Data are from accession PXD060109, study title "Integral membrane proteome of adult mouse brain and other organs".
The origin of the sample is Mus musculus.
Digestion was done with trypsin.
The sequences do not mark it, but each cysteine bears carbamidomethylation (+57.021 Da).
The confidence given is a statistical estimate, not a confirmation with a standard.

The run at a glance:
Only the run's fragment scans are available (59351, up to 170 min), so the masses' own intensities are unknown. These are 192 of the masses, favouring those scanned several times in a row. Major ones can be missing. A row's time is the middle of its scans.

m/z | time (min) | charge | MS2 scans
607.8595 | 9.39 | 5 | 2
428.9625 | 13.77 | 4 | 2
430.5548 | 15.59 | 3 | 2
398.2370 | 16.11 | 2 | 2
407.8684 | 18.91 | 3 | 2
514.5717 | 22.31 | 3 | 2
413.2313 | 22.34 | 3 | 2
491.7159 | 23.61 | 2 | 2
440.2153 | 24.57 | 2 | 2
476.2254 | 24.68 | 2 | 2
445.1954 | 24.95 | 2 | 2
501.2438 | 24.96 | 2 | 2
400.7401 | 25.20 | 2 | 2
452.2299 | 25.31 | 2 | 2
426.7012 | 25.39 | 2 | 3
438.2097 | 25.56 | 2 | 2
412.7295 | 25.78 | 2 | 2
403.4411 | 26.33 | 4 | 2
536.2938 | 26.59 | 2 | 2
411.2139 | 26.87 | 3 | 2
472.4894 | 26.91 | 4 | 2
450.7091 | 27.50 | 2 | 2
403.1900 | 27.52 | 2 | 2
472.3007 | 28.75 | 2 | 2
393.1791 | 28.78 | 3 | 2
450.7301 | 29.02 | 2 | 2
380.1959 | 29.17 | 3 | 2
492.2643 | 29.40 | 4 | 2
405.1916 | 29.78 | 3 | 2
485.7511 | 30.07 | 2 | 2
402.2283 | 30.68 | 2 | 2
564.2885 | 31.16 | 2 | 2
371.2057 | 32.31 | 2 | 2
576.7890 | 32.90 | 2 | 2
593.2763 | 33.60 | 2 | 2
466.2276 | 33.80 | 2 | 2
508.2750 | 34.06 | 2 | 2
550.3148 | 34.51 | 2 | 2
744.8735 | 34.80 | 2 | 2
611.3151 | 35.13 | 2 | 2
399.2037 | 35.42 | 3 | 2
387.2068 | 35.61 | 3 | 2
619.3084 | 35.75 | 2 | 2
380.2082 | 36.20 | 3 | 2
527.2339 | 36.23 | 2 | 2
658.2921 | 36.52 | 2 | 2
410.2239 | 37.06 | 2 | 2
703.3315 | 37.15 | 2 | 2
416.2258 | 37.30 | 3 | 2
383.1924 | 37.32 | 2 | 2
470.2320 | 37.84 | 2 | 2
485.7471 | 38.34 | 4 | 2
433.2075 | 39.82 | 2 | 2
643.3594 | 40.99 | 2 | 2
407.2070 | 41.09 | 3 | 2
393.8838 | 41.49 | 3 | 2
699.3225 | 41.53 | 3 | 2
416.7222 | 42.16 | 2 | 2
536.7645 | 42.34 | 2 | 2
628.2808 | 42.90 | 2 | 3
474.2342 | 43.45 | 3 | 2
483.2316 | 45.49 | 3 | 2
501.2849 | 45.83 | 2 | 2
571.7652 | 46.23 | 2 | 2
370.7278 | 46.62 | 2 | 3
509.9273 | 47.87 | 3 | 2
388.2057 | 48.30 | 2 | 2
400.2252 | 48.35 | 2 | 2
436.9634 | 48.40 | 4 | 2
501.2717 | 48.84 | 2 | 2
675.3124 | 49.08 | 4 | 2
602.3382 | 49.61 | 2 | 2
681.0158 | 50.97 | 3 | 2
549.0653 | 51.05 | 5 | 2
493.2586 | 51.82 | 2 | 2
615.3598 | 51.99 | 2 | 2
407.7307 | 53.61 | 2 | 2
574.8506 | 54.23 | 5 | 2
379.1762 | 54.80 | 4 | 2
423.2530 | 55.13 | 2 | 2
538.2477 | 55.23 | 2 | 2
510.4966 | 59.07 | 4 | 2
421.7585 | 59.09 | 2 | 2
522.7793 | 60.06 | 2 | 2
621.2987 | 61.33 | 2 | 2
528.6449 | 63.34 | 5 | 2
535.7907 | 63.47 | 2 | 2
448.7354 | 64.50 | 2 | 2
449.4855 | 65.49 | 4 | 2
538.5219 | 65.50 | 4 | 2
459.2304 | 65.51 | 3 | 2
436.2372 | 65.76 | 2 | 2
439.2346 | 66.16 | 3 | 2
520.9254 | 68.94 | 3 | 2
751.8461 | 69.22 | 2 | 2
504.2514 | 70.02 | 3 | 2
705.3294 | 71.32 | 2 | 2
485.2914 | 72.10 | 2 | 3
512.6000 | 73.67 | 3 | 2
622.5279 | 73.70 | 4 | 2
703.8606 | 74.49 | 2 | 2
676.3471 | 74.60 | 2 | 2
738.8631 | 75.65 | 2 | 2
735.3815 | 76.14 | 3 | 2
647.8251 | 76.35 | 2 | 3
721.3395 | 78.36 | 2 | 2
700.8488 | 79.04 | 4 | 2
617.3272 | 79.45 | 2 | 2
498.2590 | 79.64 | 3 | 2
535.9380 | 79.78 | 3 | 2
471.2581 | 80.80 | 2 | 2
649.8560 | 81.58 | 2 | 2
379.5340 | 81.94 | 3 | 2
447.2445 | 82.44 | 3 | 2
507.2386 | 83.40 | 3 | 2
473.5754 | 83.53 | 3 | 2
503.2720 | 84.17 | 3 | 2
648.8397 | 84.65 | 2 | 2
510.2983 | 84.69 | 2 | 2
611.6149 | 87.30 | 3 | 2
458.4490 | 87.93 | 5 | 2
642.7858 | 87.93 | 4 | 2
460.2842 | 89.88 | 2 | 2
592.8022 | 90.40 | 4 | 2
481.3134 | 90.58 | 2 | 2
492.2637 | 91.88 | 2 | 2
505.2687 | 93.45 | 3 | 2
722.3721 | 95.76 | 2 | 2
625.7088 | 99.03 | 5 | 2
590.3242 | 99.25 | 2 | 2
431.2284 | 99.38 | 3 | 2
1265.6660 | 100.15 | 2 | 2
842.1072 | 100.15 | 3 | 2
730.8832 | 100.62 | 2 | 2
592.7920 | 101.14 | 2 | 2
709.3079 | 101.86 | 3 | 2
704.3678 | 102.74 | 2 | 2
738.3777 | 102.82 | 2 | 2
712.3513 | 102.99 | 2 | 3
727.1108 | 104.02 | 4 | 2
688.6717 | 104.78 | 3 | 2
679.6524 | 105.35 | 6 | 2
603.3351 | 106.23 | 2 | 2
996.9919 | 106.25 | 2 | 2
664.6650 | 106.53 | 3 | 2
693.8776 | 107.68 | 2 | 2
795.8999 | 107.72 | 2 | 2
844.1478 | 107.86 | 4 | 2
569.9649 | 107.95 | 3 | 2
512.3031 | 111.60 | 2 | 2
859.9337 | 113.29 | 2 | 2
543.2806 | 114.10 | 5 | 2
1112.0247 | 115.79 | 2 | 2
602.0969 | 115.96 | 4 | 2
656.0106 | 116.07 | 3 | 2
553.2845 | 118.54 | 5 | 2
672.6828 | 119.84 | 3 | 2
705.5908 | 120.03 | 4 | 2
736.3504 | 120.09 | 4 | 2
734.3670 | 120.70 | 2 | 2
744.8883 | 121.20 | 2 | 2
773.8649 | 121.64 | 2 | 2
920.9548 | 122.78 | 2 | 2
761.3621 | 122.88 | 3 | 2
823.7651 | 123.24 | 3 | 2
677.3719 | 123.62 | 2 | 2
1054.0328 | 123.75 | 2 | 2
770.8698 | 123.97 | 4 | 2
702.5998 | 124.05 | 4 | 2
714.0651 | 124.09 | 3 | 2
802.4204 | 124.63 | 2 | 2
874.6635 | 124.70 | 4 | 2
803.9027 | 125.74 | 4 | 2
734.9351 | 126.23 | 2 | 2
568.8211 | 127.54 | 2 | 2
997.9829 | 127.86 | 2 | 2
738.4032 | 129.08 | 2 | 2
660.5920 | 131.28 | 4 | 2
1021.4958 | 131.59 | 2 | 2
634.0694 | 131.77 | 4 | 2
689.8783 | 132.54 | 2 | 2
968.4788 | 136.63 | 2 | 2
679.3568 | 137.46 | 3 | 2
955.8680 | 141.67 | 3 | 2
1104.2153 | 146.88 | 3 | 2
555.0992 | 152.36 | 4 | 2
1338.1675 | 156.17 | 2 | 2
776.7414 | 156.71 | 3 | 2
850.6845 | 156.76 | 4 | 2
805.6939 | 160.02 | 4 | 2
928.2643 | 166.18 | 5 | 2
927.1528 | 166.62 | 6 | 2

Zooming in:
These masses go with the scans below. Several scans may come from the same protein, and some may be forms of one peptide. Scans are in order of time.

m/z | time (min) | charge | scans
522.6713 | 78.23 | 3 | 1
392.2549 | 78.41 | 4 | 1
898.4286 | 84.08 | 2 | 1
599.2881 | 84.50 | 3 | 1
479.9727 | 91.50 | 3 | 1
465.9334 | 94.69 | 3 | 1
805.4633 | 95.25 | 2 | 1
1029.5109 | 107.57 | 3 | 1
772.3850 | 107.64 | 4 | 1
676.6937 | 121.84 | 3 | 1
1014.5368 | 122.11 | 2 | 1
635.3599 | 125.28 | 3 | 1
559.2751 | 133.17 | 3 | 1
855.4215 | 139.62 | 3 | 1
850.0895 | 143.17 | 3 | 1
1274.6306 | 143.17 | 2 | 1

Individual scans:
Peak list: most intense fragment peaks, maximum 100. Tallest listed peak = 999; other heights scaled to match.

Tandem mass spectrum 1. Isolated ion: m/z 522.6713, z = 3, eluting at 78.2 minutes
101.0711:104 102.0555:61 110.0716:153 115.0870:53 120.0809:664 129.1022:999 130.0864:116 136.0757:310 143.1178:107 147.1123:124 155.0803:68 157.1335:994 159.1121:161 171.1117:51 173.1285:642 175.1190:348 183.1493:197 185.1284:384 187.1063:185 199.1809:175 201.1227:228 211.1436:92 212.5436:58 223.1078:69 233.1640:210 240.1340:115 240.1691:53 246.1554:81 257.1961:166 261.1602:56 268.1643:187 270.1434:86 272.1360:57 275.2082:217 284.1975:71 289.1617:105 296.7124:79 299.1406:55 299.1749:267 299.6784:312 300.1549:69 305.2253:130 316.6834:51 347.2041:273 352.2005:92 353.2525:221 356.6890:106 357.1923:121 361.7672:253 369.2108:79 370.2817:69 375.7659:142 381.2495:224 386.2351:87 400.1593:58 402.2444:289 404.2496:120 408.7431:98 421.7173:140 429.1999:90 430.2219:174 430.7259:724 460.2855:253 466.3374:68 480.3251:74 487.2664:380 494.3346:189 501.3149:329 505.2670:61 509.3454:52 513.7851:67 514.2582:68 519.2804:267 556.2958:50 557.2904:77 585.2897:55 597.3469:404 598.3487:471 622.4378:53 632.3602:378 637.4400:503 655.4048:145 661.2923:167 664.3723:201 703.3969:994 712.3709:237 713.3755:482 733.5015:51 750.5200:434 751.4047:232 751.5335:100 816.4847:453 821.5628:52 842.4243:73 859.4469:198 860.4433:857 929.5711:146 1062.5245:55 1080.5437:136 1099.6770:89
Possible sequences:
  KKPLGLLIALDEKK (prob. 0.99)
Protein: Sucrase-isomaltase, intestinal (Mgam, A0A571BF69)
Fragment assignments:
102.0555  imm(E)
129.1022  b2++
130.0864  y1-NH3
147.1123  y1
240.1691  b2-NH3
257.1961  b2
268.1643  int(PLG)
275.2082  y2
284.1975  int(LGL)
300.1549  int(ALD)
316.6834  y5++
352.2005  y6++
375.7659  b7++
381.2495  int(PLGL)
386.2351  y3-H2O
404.2496  y3
408.7431  y7++
429.1999  int(ALDE)
494.3346  int(PLGLL)
519.2804  y4
632.3602  y5
637.4400  b6
655.4048  y12++
703.3969  y6
733.5015  b7-NH3
750.5200  b7
816.4847  y7
929.5711  y8
1099.6770  y10
Likely co-fragmented peptide: TVSVVSGGQSYVLNR [z=3] - y1 175.1190, b2 201.1227, y2 289.1617, y3 402.2444, y4 501.3149, y5 664.3723, y6 751.4047, y10 1080.5437

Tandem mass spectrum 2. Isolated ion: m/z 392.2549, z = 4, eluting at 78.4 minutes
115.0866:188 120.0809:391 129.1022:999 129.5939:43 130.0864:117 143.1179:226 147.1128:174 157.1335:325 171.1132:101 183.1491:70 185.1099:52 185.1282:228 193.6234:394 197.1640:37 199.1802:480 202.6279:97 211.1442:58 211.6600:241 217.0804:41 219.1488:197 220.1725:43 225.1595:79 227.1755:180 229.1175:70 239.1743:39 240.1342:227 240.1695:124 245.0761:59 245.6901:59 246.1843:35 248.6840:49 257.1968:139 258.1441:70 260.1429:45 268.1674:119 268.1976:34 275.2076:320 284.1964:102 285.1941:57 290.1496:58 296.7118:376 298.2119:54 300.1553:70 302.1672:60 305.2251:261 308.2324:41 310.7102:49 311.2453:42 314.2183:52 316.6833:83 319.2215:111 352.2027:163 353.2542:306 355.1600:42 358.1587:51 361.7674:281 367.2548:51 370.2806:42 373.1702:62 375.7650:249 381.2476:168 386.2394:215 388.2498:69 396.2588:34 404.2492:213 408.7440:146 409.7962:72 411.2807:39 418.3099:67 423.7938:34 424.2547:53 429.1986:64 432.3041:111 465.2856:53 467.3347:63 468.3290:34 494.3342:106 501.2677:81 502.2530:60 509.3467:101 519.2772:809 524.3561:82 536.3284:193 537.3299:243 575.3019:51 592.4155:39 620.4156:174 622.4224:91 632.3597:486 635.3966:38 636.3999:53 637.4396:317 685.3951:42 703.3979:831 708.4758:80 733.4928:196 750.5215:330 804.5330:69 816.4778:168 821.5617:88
The same neutral mass as scan 1, in a different charge state and at about the same time. The peaks in common include scan 1's y3, y4, y5, y5++, y6, y6++, y7 and y7++.
Possible sequences:
  KKPLGLLIALDEKK (prob. 0.99)
Protein: Sucrase-isomaltase, intestinal (Mgam, A0A571BF69)
Fragment assignments:
129.1022  b2++
129.5939  y2-NH3++
130.0864  y1-NH3
143.1179  int(LG-CO)
147.1128  y1
157.1335  int(IA-CO)
171.1132  int(LG)
183.1491  int(PL-CO)
185.1282  int(IA)
193.6234  y3-H2O++
199.1802  int(LL-CO)
202.6279  y3++
211.1442  int(PL)
217.0804  int(DE-CO)
227.1755  int(LL)
229.1175  int(LD)
240.1342  int(EK-H2O)
240.1695  b2-NH3
245.0761  int(DE)
257.1968  b2
258.1441  int(EK)
260.1429  y4++
268.1674  int(PLG)
275.2076  y2
284.1964  int(LGL)
298.2119  int(LIA)
300.1553  int(ALD)
310.7102  b6-NH3++
316.6833  y5++
319.2215  b6++
352.2027  y6++
355.1600  int(DEK-H2O)
358.1587  int(LDE)
367.2548  b7-NH3++
373.1702  int(DEK)
375.7650  b7++
381.2476  int(PLGL)
386.2394  y3-H2O
396.2588  int(KPLG)
404.2492  y3
408.7440  y7++
423.7938  b8-NH3++
429.1986  int(ALDE)
432.3041  b8++
465.2856  y8++
467.3347  b4
494.3342  int(PLGLL)
501.2677  y4-H2O
502.2530  y4-NH3
519.2772  y4
524.3561  b5
620.4156  b6-NH3
632.3597  y5
637.4396  b6
703.3979  y6
733.4928  b7-NH3
750.5215  b7
816.4778  y7

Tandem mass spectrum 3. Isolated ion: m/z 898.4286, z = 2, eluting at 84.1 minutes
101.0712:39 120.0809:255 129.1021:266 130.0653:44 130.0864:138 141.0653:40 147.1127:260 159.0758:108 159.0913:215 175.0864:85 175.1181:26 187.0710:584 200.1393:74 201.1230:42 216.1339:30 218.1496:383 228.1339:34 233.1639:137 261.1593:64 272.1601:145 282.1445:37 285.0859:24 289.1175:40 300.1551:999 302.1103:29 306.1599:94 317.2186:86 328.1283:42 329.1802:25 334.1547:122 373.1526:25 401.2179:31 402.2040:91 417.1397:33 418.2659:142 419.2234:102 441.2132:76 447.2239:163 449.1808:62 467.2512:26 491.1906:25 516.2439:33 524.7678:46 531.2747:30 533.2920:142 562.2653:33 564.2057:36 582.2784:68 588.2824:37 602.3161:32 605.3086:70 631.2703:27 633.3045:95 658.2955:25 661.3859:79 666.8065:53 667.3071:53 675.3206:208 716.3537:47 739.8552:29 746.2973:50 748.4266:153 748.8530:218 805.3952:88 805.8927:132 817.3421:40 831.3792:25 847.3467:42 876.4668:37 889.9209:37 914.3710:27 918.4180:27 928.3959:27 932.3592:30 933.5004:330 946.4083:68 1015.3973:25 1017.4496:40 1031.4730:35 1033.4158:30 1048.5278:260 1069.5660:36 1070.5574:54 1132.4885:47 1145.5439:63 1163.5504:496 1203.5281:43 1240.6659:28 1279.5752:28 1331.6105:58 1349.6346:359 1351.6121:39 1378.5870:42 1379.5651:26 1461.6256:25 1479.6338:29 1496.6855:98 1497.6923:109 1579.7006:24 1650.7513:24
Possible sequences:
  GELFWDDGQSKDTVAK (prob. 0.99)
Protein: Sucrase-isomaltase, intestinal (Mgam, A0A571BF69)
Fragment assignments:
101.0712  imm(Q)
120.0809  imm(F)
129.1021  y1-H2O
130.0864  y1-NH3
147.1127  y1
159.0758  a2
159.0913  imm(W)
187.0710  b2
200.1393  y2-H2O
201.1230  y2-NH3
216.1339  int(SK)
218.1496  y2
233.1639  int(LF-CO)
261.1593  int(LF)
272.1601  a3
282.1445  b3-H2O
300.1551  b3
302.1103  int(WD)
306.1599  int(FW-CO)
317.2186  y3
334.1547  int(FW)
417.1397  int(WDD)
418.2659  y4
447.2239  b4
449.1808  int(FWD)
467.2512  y9++
524.7678  y10++
533.2920  y5
562.2653  int(LFWD)
564.2057  int(FWDD)
582.2784  y11++
605.3086  a5
633.3045  b5
661.3859  y6
666.8065  y12-NH3++
667.3071  y12-NH3++ 13C
675.3206  y12++
739.8552  y13-H2O++
748.4266  y7
748.8530  y13++
805.3952  y14++
805.8927  y14++ 13C
876.4668  y8
889.9209  precursor-NH3++
933.5004  y9
1048.5278  y10
1145.5439  y11-H2O
1163.5504  y11
1331.6105  y12-H2O
1349.6346  y12
1378.5870  b12
1461.6256  b13-H2O
1479.6338  b13
1496.6855  y13
1497.6923  y13 13C

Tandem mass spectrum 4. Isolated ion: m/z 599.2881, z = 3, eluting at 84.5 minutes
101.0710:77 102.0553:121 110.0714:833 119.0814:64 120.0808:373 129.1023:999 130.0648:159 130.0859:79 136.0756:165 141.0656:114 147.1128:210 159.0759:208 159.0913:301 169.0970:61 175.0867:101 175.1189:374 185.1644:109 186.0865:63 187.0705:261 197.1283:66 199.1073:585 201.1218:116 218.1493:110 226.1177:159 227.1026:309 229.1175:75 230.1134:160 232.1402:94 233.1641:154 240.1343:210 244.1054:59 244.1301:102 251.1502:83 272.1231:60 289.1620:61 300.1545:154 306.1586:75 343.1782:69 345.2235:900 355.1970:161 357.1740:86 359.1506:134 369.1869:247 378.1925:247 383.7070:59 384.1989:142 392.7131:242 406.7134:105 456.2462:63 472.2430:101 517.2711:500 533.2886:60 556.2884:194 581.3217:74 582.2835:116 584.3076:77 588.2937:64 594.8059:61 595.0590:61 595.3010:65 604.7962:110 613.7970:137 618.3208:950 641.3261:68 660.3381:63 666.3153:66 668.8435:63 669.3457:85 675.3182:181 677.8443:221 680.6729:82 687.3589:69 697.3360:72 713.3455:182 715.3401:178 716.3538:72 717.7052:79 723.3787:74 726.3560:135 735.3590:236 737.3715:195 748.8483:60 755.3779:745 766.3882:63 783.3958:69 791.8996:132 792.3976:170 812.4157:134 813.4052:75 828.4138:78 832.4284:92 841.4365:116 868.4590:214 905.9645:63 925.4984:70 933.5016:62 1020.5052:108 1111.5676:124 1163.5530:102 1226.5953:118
Same neutral mass as scan 3, at another charge and at about the same time. Recurring here: scan 3's y1, y2, y5, y9, y11, y11++, y12++ and y13++.
Possible sequences:
  GELFWDDGQSKDTVAK (prob. 0.90)
Protein: Sucrase-isomaltase, intestinal (Mgam, A0A571BF69)
Fragment assignments:
101.0710  imm(Q)
102.0553  imm(E)
120.0808  imm(F)
129.1023  y1-H2O
130.0859  y1-NH3
147.1128  y1
159.0759  a2
159.0913  imm(W)
187.0705  b2
201.1218  y2-NH3
218.1493  y2
300.1545  b3
533.2886  y5
582.2835  y11++
666.3153  y12-H2O++
675.3182  y12++
748.8483  y13++
933.5016  y9
1163.5530  y11

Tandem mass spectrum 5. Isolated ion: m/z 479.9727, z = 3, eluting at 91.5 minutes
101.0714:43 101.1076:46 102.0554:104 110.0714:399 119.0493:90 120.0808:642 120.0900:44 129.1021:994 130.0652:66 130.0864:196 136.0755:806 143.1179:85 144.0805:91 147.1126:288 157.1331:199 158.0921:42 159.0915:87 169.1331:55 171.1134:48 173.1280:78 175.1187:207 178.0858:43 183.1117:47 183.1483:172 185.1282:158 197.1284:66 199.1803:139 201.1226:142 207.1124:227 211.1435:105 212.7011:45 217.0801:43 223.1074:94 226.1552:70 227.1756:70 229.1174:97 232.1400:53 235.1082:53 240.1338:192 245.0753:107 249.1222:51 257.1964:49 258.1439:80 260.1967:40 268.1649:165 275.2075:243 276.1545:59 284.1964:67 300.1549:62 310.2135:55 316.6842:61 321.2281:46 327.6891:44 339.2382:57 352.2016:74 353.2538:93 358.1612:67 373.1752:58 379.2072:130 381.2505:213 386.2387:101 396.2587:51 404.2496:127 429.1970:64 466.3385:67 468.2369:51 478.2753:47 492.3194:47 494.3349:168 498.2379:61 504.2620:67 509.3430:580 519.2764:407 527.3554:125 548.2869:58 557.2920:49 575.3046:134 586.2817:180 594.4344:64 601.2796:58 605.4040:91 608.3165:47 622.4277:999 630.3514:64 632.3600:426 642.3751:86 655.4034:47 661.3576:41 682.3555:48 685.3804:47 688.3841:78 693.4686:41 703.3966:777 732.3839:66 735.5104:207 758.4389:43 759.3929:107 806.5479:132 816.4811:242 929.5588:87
Compared with scan 2, the neutral mass is about 128.09 Da lighter. The peaks in common include scan 2's y2, y3, y4, y5, y5++, y6, y6++ and y7. Moved by the same mass: scan 2's b4 to 339.2382 (b3 here), b5 to 396.2587 (b4 here), b6 to 509.3430 (b5 here), b7 to 622.4277 (b6 here).
Possible sequences:
  KPLGLLIALDEKK (prob. 0.99)
Protein: Sucrase-isomaltase, intestinal (Mgam, A0A571BF69)
Fragment assignments:
101.1076  a1
102.0554  imm(E)
129.1021  y1-H2O
130.0864  y1-NH3
147.1126  y1
226.1552  b2
257.1964  y2-H2O
268.1649  int(PLG)
275.2075  y2
284.1964  int(LGL)
300.1549  int(ALD)
316.6842  y5++
321.2281  b3-H2O
339.2382  b3
352.2016  y6++
358.1612  int(LDE)
381.2505  int(PLGL)
386.2387  y3-H2O
396.2587  b4
404.2496  y3
429.1970  int(ALDE)
492.3194  b5-NH3
494.3349  int(PLGLL)
509.3430  b5
519.2764  y4
594.4344  a6
605.4040  b6-NH3
622.4277  b6
632.3600  y5
655.4034  y12++
685.3804  y6-H2O
703.3966  y6
735.5104  b7
806.5479  b8
816.4811  y7
929.5588  y8

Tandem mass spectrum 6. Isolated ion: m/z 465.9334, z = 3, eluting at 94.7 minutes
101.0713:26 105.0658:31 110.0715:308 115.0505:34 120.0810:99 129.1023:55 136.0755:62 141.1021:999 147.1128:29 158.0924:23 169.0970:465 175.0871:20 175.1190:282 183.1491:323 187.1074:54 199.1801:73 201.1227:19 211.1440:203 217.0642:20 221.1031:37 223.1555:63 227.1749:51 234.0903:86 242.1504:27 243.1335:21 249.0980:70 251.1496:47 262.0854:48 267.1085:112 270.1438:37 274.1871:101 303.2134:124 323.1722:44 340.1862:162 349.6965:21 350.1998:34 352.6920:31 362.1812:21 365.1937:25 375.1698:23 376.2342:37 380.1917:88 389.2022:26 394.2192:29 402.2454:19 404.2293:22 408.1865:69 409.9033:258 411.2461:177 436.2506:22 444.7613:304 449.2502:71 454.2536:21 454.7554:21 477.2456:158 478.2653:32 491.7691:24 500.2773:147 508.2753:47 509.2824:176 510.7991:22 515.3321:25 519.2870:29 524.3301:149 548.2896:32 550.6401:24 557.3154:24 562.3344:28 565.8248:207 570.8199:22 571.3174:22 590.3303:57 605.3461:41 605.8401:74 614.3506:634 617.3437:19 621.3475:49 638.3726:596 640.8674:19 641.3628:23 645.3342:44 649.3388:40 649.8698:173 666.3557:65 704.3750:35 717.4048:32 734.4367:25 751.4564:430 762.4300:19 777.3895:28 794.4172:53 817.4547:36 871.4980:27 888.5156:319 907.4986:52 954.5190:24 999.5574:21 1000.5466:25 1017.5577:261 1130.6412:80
Possible sequences:
  PAPLEHINLHVR (prob. 0.99)
Protein: Sucrase-isomaltase, intestinal (Mgam, A0A571BF69)
Fragment assignments:
110.0715  imm(H)
141.1021  a2
158.0924  y1-NH3
169.0970  b2
175.1190  y1
183.1491  int(PL-CO)
211.1440  int(PL)
223.1555  int(HI-CO)
243.1335  int(LE)
249.0980  int(EH-H2O)
251.1496  int(HI)
267.1085  int(EH)
274.1871  y2
323.1722  b6++
340.1862  int(PLE)
362.1812  int(LEH-H2O)
365.1937  int(HIN)
376.2342  y6++
380.1917  int(LEH)
394.2192  y3-NH3
409.9033  y10+++
411.2461  y3
436.2506  y7-NH3++
444.7613  y7++
477.2456  int(PLEH)
500.2773  y8-H2O++
508.2753  b5
509.2824  y8++
524.3301  y4
557.3154  y9-NH3++
565.8248  y9++
590.3303  int(PLEHI)
605.3461  y10-H2O++
605.8401  y10-NH3++
614.3506  y10++
617.3437  a6
621.3475  y5-NH3
638.3726  y5
640.8674  y11-H2O++
645.3342  b6
649.8698  y11++
704.3750  int(PLEHIN)
734.4367  y6-NH3
751.4564  y6
888.5156  y7
1017.5577  y8
1130.6412  y9

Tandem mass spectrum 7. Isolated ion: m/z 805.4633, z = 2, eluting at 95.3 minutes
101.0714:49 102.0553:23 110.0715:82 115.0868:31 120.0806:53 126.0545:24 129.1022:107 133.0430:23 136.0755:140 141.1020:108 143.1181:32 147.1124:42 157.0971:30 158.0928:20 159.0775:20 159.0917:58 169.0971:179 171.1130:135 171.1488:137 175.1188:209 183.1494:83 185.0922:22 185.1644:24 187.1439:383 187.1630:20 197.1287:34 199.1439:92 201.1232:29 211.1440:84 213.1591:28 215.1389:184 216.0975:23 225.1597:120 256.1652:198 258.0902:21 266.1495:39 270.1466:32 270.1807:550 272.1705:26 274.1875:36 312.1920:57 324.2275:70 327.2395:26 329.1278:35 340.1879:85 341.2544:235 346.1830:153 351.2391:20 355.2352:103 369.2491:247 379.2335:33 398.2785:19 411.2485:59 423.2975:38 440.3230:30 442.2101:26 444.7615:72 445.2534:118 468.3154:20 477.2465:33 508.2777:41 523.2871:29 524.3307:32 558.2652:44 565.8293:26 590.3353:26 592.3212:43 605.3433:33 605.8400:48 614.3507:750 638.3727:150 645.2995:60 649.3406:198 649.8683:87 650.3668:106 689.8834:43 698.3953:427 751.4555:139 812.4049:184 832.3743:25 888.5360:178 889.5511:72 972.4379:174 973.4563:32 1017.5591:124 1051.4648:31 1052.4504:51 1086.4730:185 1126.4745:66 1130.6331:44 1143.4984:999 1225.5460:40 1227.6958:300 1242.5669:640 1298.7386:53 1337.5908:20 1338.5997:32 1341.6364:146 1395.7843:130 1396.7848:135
Relative to scan 6, this peptide measures about 214.13 Da heavier. Recurring here: scan 6's y5, y6, y7++, y8, y9, y9++, y10++ and y11++.
Possible sequences:
  TLPAPLEHINLHVR (prob. 0.99)
Protein: Sucrase-isomaltase, intestinal (Mgam, A0A571BF69)
Fragment assignments:
102.0553  imm(E)
110.0715  imm(H)
158.0928  y1-NH3
175.1188  y1
187.1439  a2
197.1287  b2-H2O
215.1389  b2
266.1495  int(PAP)
274.1875  y2
312.1920  b3
340.1879  int(PLE)
379.2335  int(LPAP)
411.2485  y3
444.7615  y7++
477.2465  int(PLEH)
508.2777  int(PAPLE)
524.3307  y4
565.8293  y9++
605.3433  y10-H2O++
605.8400  y10-NH3++
614.3507  y10++
638.3727  y5
649.8683  y11++
650.3668  y11++ 13C
689.8834  y12-NH3++
698.3953  y12++
751.4555  y6
1017.5591  y8
1130.6331  y9
1227.6958  y10
1298.7386  y11
1395.7843  y12
1396.7848  y12 13C

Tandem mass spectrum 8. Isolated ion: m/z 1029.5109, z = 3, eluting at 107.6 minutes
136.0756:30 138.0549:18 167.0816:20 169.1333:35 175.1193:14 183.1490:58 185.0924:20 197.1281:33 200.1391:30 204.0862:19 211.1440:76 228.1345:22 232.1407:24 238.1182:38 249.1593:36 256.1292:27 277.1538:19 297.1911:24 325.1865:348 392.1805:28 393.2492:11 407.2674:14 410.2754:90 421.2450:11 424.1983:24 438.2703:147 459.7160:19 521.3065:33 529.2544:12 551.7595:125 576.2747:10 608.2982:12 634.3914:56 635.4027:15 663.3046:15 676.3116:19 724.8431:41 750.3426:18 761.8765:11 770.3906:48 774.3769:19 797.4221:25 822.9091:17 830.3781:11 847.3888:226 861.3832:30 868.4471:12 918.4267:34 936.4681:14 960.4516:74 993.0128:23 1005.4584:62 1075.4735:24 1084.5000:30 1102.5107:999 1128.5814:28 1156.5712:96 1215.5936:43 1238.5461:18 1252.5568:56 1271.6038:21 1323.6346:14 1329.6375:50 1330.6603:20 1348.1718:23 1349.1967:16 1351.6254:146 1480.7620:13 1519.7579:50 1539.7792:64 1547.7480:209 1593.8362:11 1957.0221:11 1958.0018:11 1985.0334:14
Possible sequences:
  IYDPNNSRYEVPVPLNIPSAPSSTNEGR (prob. 0.99)
Protein: Sucrase-isomaltase, intestinal (Mgam, A0A571BF69)
Fragment assignments:
136.0756  imm(Y)
167.0816  int(PS-H2O)
169.1333  int(VP-CO)
175.1193  y1
183.1490  int(PL-CO)
185.0924  int(PS)
197.1281  int(VP)
200.1391  int(LN-CO)
211.1440  int(PL)
228.1345  int(LN)
232.1407  y2
238.1182  y4++
249.1593  a2
256.1292  int(PSA)
277.1538  b2
325.1865  int(PLN)
392.1805  b3
393.2492  int(VPVP)
407.2674  int(PVPL)
424.1983  y8++
438.2703  int(PLNI)
459.7160  y9++
521.3065  int(PVPLN)
551.7595  y11++
576.2747  y5
608.2982  y12++
634.3914  int(PVPLNI)
663.3046  y6
676.3116  b11++
724.8431  b12++
750.3426  y7
761.8765  y15-NH3++
770.3906  y15++
774.3769  b13++
822.9091  b14++
847.3888  y8
868.4471  y17++
918.4267  y9
936.4681  b16++
960.4516  b8
993.0128  b17++
1005.4584  y10
1084.5000  y11-H2O
1102.5107  y11
1215.5936  y12
1252.5568  b10
1323.6346  a11
1329.6375  y13
1348.1718  y25++
1351.6254  b11
1519.7579  a13
1539.7792  y15
1547.7480  b13

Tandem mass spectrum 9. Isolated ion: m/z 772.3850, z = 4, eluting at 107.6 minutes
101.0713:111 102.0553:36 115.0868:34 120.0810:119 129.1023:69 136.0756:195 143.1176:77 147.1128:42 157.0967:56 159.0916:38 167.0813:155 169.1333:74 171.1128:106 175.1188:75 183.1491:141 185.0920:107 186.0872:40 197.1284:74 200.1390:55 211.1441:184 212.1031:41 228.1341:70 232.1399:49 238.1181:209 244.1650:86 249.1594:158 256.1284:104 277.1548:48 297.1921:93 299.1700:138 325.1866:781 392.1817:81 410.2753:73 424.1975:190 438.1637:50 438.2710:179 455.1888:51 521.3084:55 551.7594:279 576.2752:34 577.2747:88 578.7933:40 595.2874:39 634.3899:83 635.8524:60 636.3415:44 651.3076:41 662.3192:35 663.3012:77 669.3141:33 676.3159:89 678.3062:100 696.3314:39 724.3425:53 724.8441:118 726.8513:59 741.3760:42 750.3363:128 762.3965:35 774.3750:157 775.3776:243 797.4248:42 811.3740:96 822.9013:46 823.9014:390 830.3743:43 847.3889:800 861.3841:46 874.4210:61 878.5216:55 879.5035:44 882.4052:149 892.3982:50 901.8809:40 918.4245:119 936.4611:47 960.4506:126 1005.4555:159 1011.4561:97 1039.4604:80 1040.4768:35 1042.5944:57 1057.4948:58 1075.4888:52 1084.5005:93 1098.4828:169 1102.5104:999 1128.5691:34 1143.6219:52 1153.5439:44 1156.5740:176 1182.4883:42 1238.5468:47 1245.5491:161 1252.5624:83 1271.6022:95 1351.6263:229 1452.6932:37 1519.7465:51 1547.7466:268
Same neutral mass as scan 8, at another charge and at about the same time. Recurring here: that scan's y6, y7, y8, y8++, y9, y10, y11 and y11++.
Possible sequences:
  IYDPNNSRYEVPVPLNIPSAPSSTNEGR (prob. 0.99)
Protein: Sucrase-isomaltase, intestinal (Mgam, A0A571BF69)
Fragment assignments:
102.0553  imm(E)
136.0756  imm(Y)
157.0967  int(PS-CO)
167.0813  int(PS-H2O)
169.1333  int(VP-CO)
175.1188  y1
183.1491  int(PL-CO)
185.0920  int(PS)
197.1284  int(VP)
200.1390  int(LN-CO)
211.1441  int(PL)
212.1031  int(PN)
228.1341  int(LN)
232.1399  y2
238.1181  y4++
249.1594  a2
256.1284  int(PSA)
277.1548  b2
325.1866  int(PLN)
392.1817  b3
424.1975  y8++
438.2710  int(PLNI)
521.3084  int(PVPLN)
551.7594  y11++
576.2752  y5
634.3899  int(PVPLNI)
663.3012  y6
676.3159  b11++
724.8441  b12++
750.3363  y7
774.3750  b13++
822.9013  b14++
847.3889  y8
918.4245  y9
936.4611  b16++
960.4506  b8
1005.4555  y10
1084.5005  y11-H2O
1102.5104  y11
1252.5624  b10
1351.6263  b11
1519.7465  a13
1547.7466  b13

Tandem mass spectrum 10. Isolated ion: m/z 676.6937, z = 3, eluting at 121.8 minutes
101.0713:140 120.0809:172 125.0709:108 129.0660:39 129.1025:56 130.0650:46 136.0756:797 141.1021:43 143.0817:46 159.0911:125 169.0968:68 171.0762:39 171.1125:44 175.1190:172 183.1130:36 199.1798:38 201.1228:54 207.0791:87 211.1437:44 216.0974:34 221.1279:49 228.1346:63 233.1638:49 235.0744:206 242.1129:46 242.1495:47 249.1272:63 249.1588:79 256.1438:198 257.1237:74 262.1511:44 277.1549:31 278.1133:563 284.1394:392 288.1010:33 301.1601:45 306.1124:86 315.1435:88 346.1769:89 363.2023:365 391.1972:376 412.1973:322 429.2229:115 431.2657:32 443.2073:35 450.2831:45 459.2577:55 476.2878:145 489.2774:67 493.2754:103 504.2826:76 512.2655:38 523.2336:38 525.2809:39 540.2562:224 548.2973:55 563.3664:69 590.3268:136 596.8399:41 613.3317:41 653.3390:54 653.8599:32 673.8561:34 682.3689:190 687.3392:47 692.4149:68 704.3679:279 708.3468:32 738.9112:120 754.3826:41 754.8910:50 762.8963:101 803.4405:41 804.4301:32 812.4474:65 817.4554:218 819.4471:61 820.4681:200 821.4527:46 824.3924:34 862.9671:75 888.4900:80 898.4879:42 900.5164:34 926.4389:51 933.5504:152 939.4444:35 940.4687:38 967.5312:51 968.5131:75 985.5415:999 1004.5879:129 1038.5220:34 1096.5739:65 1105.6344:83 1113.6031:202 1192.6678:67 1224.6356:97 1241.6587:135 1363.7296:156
Possible sequences:
  GGYILPWQQPALNTNLSR (prob. 0.99)
Protein: Sucrase-isomaltase, intestinal (Mgam, A0A571BF69)
Fragment assignments:
101.0713  imm(Q)
136.0756  imm(Y)
141.1021  int(PA-CO)
159.0911  imm(W)
169.0968  int(PA)
175.1190  y1
183.1130  int(LS-H2O)
201.1228  int(LS)
211.1437  int(LP)
216.0974  int(NT)
228.1346  int(LN)
249.1588  int(YI-CO)
256.1438  int(PW-CO)
257.1237  int(QQ)
262.1511  y2
277.1549  int(YI)
278.1133  b3
284.1394  int(PW)
315.1435  int(WQ)
363.2023  a4
391.1972  b4
412.1973  int(PWQ)
443.2073  int(WQQ)
476.2878  a5
489.2774  y4
493.2754  y9++
504.2826  b5
525.2809  int(LPWQ)
540.2562  int(PWQQ)
548.2973  y10-H2O++
590.3268  y5
687.3392  y6-NH3
704.3679  y6
708.3468  int(PWQQPA)
754.3826  y13-NH3++
754.8910  y13-NH3++ 13C
762.8963  y13++
817.4554  y7
819.4471  y14++
888.4900  y8
967.5312  y9-H2O
968.5131  y9-NH3
985.5415  y9
1096.5739  y10-NH3
1113.6031  y10
1224.6356  y11-NH3
1241.6587  y11

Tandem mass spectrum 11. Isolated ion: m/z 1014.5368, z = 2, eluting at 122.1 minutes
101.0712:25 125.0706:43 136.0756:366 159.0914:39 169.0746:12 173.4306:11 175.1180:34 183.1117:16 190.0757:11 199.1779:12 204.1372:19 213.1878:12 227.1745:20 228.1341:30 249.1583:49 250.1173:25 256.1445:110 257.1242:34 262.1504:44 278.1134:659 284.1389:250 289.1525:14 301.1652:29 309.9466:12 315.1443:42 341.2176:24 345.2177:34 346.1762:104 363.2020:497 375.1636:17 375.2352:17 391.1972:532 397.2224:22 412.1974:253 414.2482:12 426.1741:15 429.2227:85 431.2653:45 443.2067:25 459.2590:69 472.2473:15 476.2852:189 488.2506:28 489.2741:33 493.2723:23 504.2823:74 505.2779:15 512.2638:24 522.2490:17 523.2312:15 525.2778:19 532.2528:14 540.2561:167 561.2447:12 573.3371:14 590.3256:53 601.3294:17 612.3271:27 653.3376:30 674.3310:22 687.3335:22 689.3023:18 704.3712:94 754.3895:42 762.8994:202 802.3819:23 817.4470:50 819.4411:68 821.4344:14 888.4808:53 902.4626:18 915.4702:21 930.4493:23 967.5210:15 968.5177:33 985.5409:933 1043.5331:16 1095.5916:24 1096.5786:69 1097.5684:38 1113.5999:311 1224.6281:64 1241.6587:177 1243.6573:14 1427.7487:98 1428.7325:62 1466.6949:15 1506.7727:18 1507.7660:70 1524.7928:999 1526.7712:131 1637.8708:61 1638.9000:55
The same neutral mass as scan 10, at another charge and at about the same time. Shared peaks include that scan's y7, y8, y9, y9++, y10, y11, y13++ and y14++.
Possible sequences:
  GGYILPWQQPALNTNLSR (prob. 0.99)
Protein: Sucrase-isomaltase, intestinal (Mgam, A0A571BF69)
Fragment assignments:
101.0712  imm(Q)
136.0756  imm(Y)
159.0914  imm(W)
175.1180  y1
227.1745  int(IL)
228.1341  int(LN)
250.1173  a3
256.1445  int(PW-CO)
257.1242  int(QQ)
262.1504  y2
278.1134  b3
284.1389  int(PW)
315.1443  int(WQ)
363.2020  a4
375.2352  y3
391.1972  b4
397.2224  int(LPW)
412.1974  int(PWQ)
443.2067  int(WQQ)
472.2473  y4-NH3
476.2852  a5
489.2741  y4
493.2723  y9++
504.2823  b5
525.2778  int(LPWQ)
540.2561  int(PWQQ)
573.3371  a6
590.3256  y5
601.3294  b6
612.3271  y11-H2O++
687.3335  y6-NH3
704.3712  y6
754.3895  y13-NH3++
762.8994  y13++
817.4470  y7
819.4411  y14++
888.4808  y8
915.4702  b8
967.5210  y9-H2O
968.5177  y9-NH3
985.5409  y9
1043.5331  b9
1095.5916  y10-H2O
1096.5786  y10-NH3
1113.5999  y10
1224.6281  y11-NH3
1241.6587  y11
1427.7487  y12
1506.7727  y13-H2O
1507.7660  y13-NH3
1524.7928  y13
1637.8708  y14

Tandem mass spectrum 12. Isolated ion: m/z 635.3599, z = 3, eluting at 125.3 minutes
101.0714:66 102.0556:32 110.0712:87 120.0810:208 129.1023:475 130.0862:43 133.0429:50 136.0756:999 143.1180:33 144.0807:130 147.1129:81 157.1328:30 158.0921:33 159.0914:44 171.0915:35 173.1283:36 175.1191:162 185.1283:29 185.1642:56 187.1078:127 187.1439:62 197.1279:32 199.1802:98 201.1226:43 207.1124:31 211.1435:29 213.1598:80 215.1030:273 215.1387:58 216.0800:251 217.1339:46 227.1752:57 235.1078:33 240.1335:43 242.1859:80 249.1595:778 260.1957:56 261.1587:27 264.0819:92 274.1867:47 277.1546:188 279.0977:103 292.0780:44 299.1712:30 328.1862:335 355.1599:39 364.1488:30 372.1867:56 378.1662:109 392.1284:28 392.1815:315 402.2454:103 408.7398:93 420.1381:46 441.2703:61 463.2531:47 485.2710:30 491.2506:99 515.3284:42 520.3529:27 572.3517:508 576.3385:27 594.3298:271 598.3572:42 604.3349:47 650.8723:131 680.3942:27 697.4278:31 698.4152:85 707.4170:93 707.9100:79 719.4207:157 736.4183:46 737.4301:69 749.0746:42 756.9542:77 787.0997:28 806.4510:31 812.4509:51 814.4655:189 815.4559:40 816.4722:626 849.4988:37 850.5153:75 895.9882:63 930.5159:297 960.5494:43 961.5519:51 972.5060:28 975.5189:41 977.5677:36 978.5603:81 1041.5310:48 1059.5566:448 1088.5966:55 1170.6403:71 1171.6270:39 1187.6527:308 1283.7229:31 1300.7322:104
Possible sequences:
  LYDVLIKENPFGIQVR (prob. 0.99)
Protein: Sucrase-isomaltase, intestinal (Mgam, A0A571BF69)
Fragment assignments:
101.0714  imm(Q)
102.0556  imm(E)
120.0810  imm(F)
136.0756  imm(Y)
158.0921  y1-NH3
175.1191  y1
185.1642  int(VL-CO)
187.1078  int(DV-CO)
199.1802  int(LI-CO)
213.1598  int(VL)
215.1030  int(DV)
227.1752  int(LI)
242.1859  int(IK)
249.1595  a2
274.1867  y2
277.1546  b2
279.0977  int(YD)
299.1712  int(GIQ)
328.1862  int(DVL)
372.1867  int(KEN)
378.1662  int(YDV)
392.1815  b3
402.2454  y3
408.7398  y7++
441.2703  int(DVLI)
463.2531  a4
485.2710  int(IKEN)
491.2506  b4
515.3284  y4
572.3517  y5
576.3385  a5
594.3298  y10++
604.3349  b5
650.8723  y11++
698.4152  y12-H2O++
707.4170  y12++
719.4207  y6
756.9542  y13++
814.4655  y14++
816.4722  y7
895.9882  y15++
930.5159  y8
1059.5566  y9
1088.5966  b9
1187.6527  y10
1300.7322  y11

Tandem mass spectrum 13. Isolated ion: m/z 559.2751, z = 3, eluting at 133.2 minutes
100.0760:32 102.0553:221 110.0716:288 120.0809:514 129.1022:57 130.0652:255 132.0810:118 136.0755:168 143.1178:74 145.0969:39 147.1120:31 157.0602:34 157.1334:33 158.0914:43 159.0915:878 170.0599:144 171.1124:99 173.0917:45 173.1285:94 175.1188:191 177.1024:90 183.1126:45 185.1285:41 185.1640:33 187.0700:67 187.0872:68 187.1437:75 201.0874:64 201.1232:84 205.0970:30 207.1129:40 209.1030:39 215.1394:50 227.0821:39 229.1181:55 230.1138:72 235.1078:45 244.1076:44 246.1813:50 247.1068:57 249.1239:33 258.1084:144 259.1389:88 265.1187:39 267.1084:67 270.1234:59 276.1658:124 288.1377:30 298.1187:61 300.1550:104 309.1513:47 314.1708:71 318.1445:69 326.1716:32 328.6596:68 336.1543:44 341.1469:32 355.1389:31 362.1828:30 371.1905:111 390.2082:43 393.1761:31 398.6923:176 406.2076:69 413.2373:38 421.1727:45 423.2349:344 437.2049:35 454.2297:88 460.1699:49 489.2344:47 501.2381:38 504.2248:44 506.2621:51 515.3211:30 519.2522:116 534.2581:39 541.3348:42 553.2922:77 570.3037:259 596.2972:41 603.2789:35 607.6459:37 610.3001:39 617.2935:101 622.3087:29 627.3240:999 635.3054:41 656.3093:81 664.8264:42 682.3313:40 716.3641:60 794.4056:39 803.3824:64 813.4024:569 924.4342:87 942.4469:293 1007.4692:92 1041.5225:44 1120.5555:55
Possible sequences:
  LGEAYTVEWGFFTR (prob. 0.99)
Protein: Sucrase-isomaltase, intestinal (Mgam, A0A571BF69)
Fragment assignments:
102.0553  imm(E)
120.0809  imm(F)
136.0755  imm(Y)
143.1178  a2
158.0914  y1-NH3
159.0915  imm(W)
171.1124  b2
173.1285  int(TV-CO)
175.1188  y1
177.1024  int(GF-CO)
183.1126  int(TV-H2O)
187.0700  int(GE)
201.0874  int(EA)
201.1232  int(TV)
205.0970  int(GF)
207.1129  int(AY-CO)
229.1181  int(VE)
235.1078  int(AY)
244.1076  int(WG)
247.1068  int(YT-H2O)
249.1239  int(FT)
258.1084  int(GEA)
259.1389  y2-NH3
265.1187  int(YT)
276.1658  y2
300.1550  b3
318.1445  int(AYT-H2O)
336.1543  int(AYT)
371.1905  b4
398.6923  y6-NH3++
406.2076  y3-NH3
421.1727  int(GEAY)
423.2349  y3
506.2621  a5
534.2581  b5
570.3037  y4
610.3001  y5-NH3
617.2935  b6-H2O
627.3240  y5
635.3054  b6
716.3641  b7-H2O
813.4024  y6
924.4342  y7-H2O
942.4469  y7
1041.5225  y8
Likely co-fragmented peptide: ATIEHEILHALGFFHEQSR [z=4] - b2 173.0917, y3 390.2082, y4 519.2522, y5 656.3093, b7 794.4056, y6 803.3824, y8 1007.4692, y9 1120.5555

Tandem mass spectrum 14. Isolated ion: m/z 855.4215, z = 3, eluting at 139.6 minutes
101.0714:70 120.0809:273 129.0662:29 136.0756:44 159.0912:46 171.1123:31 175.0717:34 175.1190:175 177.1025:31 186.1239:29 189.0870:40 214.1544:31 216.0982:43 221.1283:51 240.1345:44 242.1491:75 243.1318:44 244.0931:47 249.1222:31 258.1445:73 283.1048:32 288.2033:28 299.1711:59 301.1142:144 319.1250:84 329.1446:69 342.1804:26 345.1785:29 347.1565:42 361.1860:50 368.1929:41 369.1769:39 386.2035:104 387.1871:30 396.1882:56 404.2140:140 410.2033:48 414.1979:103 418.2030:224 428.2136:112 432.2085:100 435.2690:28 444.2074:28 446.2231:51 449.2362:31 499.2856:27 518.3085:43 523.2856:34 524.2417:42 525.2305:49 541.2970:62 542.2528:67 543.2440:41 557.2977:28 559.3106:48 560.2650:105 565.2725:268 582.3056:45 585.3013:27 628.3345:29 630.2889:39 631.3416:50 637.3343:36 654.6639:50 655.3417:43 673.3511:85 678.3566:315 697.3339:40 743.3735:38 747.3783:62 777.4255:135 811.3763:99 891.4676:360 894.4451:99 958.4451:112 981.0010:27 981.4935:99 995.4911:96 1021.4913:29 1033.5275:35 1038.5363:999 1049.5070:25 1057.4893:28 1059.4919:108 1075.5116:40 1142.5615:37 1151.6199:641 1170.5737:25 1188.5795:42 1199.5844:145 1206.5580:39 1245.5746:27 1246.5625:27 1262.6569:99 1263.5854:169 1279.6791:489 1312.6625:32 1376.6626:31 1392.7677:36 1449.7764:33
Possible sequences:
  STGTVIWDSQLLGFTFNDM(+15.99)FIR (prob. 0.99)
Protein: Sucrase-isomaltase, intestinal (Mgam, A0A571BF69)
Fragment assignments:
101.0714  imm(Q)
120.0809  imm(F)
159.0912  imm(W)
175.1190  y1
189.0870  b2
240.1345  int(GTV-H2O)
258.1445  int(GTV)
288.2033  y2
329.1446  b4-H2O
347.1565  b4
428.2136  b5-H2O
435.2690  y3
444.2074  int(DSQL)
446.2231  b5
518.3085  y4-CH4SO
541.2970  b6-H2O
559.3106  b6
565.2725  y4-NH3
582.3056  y4
697.3339  y5
747.3783  y6-CH4SO
811.3763  y6
894.4451  y7-CH4SO
958.4451  y7
995.4911  y8-CH4SO
1057.4893  b10-H2O
1059.4919  y8
1075.5116  b10
1142.5615  y9-CH4SO
1170.5737  b11-H2O
1188.5795  b11
1199.5844  y10-CH4SO
1206.5580  y9
1245.5746  y10-H2O
1246.5625  y10-NH3
1263.5854  y10
1312.6625  y11-CH4SO
1376.6626  y11

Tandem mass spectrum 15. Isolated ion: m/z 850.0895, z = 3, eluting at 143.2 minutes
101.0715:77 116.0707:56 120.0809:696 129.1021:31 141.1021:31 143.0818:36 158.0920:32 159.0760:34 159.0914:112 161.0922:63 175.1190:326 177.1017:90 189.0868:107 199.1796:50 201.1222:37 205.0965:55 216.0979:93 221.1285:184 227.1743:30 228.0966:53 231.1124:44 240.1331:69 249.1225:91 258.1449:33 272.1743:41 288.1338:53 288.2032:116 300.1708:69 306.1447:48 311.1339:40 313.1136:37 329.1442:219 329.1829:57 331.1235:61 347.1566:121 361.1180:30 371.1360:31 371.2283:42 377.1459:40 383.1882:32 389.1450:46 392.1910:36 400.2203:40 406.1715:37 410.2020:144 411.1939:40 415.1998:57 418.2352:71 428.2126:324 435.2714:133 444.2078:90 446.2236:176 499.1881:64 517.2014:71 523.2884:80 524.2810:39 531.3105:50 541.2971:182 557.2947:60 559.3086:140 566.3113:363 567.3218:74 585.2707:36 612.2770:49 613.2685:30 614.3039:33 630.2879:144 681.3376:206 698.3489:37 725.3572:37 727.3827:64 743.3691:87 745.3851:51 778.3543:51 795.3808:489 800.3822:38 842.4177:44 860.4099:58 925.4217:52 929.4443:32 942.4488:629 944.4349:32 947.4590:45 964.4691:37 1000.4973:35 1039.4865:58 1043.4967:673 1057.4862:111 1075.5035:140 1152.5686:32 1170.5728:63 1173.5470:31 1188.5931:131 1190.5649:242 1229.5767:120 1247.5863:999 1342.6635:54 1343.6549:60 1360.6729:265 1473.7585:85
Against scan 14, the neutral mass is about 16.00 Da lighter. Recurring here: scan 14's b4, b5, b6, b10, b11, y1, y2 and y3. Moved by the same mass: scan 14's y4 to 566.3113, y5 to 681.3376, y6 to 795.3808, y7 to 942.4488, y8 to 1043.4967.
Possible sequences:
  STGTVIWDSQLLGFTFNDMFIR (prob. 0.99)
Protein: Sucrase-isomaltase, intestinal (Mgam, A0A571BF69)
Fragment assignments:
101.0715  imm(Q)
120.0809  imm(F)
158.0920  y1-NH3
159.0760  int(TG)
159.0914  imm(W)
161.0922  a2
175.1190  y1
177.1017  int(GF-CO)
189.0868  b2
199.1796  int(LL-CO)
201.1222  int(TV)
205.0965  int(GF)
216.0979  int(SQ)
221.1285  int(FT-CO)
227.1743  int(LL)
228.0966  b3-H2O
231.1124  int(FT-H2O)
240.1331  int(GTV-H2O)
249.1225  int(FT)
258.1449  int(GTV)
272.1743  int(IW-CO)
288.1338  int(GFT-H2O)
288.2032  y2
300.1708  int(IW)
306.1447  int(GFT)
313.1136  int(DSQ-H2O)
329.1442  b4-H2O
329.1829  int(SQL)
331.1235  int(DSQ)
347.1566  b4
361.1180  int(NDM)
371.1360  int(WDS-H2O)
371.2283  int(GTVI)
377.1459  int(FND)
389.1450  int(WDS)
415.1998  int(IWD)
428.2126  b5-H2O
435.2714  y3
444.2078  int(DSQL)
446.2236  b5
517.2014  int(WDSQ)
531.3105  a6
541.2971  b6-H2O
559.3086  b6
566.3113  y4
681.3376  y5
727.3827  b7-H2O
745.3851  b7
778.3543  y6-NH3
795.3808  y6
860.4099  b8
925.4217  y7-NH3
942.4488  y7
1043.4967  y8
1057.4862  b10-H2O
1075.5035  b10
1170.5728  b11-H2O
1173.5470  y9-NH3
1188.5931  b11
1190.5649  y9
1229.5767  y10-H2O
1247.5863  y10
1342.6635  y11-H2O
1343.6549  y11-NH3
1360.6729  y11
1473.7585  y12

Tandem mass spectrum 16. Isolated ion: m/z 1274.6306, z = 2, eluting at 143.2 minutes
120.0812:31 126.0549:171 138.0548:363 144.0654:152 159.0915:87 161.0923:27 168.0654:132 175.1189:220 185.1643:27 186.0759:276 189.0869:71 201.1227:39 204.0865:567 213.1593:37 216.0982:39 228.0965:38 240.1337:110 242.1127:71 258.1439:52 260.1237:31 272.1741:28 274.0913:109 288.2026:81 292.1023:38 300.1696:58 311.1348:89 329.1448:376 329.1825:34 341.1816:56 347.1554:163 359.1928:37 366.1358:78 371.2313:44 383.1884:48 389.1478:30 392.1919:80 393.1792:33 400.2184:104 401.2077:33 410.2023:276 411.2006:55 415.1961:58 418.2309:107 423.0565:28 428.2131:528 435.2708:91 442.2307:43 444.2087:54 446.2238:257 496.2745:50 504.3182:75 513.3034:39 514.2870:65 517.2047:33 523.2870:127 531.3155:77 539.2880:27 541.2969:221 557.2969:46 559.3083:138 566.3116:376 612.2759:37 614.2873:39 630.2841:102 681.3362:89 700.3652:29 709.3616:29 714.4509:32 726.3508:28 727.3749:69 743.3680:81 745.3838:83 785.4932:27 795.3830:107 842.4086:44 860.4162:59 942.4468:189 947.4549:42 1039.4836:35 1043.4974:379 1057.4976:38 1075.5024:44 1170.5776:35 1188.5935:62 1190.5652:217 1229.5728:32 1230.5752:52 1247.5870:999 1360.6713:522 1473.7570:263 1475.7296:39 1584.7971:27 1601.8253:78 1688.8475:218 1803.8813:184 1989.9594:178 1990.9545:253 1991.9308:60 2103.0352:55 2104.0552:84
Same neutral mass as scan 15, in a different charge state and at about the same time. The peaks in common include scan 15's y5, y6, y7, y8, y9, y10, y11 and y12.
Possible sequences:
  STGTVIWDSQLLGFTFNDMFIR (prob. 0.99)
Protein: Sucrase-isomaltase, intestinal (Mgam, A0A571BF69)
Fragment assignments:
120.0812  imm(F)
159.0915  imm(W)
161.0923  a2
175.1189  y1
185.1643  int(VI-CO)
189.0869  b2
201.1227  int(TV)
213.1593  int(VI)
216.0982  int(SQ)
228.0965  b3-H2O
240.1337  int(GTV-H2O)
242.1127  int(TGT-H2O)
258.1439  int(GTV)
260.1237  int(TGT)
272.1741  int(IW-CO)
288.2026  y2
300.1696  int(IW)
329.1448  b4-H2O
329.1825  int(SQL)
347.1554  b4
359.1928  int(TGTV)
371.2313  int(GTVI)
389.1478  int(WDS)
415.1961  int(IWD)
418.2309  a5
428.2131  b5-H2O
435.2708  y3
444.2087  int(DSQL)
446.2238  b5
517.2047  int(WDSQ)
531.3155  a6
541.2969  b6-H2O
559.3083  b6
566.3116  y4
681.3362  y5
727.3749  b7-H2O
745.3838  b7
795.3830  y6
842.4086  b8-H2O
860.4162  b8
942.4468  y7
947.4549  b9
1043.4974  y8
1057.4976  b10-H2O
1075.5024  b10
1170.5776  b11-H2O
1188.5935  b11
1190.5652  y9
1229.5728  y10-H2O
1247.5870  y10
1360.6713  y11
1473.7570  y12
1584.7971  y13-NH3
1601.8253  y13
1688.8475  y14
1803.8813  y15
1989.9594  y16
1990.9545  y16 13C
2103.0352  y17
2104.0552  y17 13C

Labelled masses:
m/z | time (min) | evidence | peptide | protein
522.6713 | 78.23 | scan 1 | KKPLGLLIALDEKK | Mgam
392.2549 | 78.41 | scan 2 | KKPLGLLIALDEKK | Mgam
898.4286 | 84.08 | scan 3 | GELFWDDGQSKDTVAK | Mgam
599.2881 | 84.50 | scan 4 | GELFWDDGQSKDTVAK | Mgam
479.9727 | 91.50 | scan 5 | KPLGLLIALDEKK | Mgam
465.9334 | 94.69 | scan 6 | PAPLEHINLHVR | Mgam
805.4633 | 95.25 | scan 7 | TLPAPLEHINLHVR | Mgam
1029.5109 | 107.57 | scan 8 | IYDPNNSRYEVPVPLNIPSAPSSTNEGR | Mgam
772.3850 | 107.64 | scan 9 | IYDPNNSRYEVPVPLNIPSAPSSTNEGR | Mgam
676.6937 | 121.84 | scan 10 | GGYILPWQQPALNTNLSR | Mgam
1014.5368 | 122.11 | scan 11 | GGYILPWQQPALNTNLSR | Mgam
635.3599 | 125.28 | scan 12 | LYDVLIKENPFGIQVR | Mgam
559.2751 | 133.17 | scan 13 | LGEAYTVEWGFFTR | Mgam
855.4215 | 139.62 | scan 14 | STGTVIWDSQLLGFTFNDM(+15.99)FIR | Mgam
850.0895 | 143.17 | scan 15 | STGTVIWDSQLLGFTFNDMFIR | Mgam
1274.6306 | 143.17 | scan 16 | STGTVIWDSQLLGFTFNDMFIR | Mgam

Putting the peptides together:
- Scans 1, 2, 3, 4, 5, 6, 7, 8, 9, 10, 11, 12, 13, 14, 15 and 16: 10 peptides of Sucrase-isomaltase, intestinal (Mgam, A0A571BF69). These scans cover residues 1672-1717, 1721-1736, 1815-1828, 1923-1966 and 1969-1990 of its 3616 residues.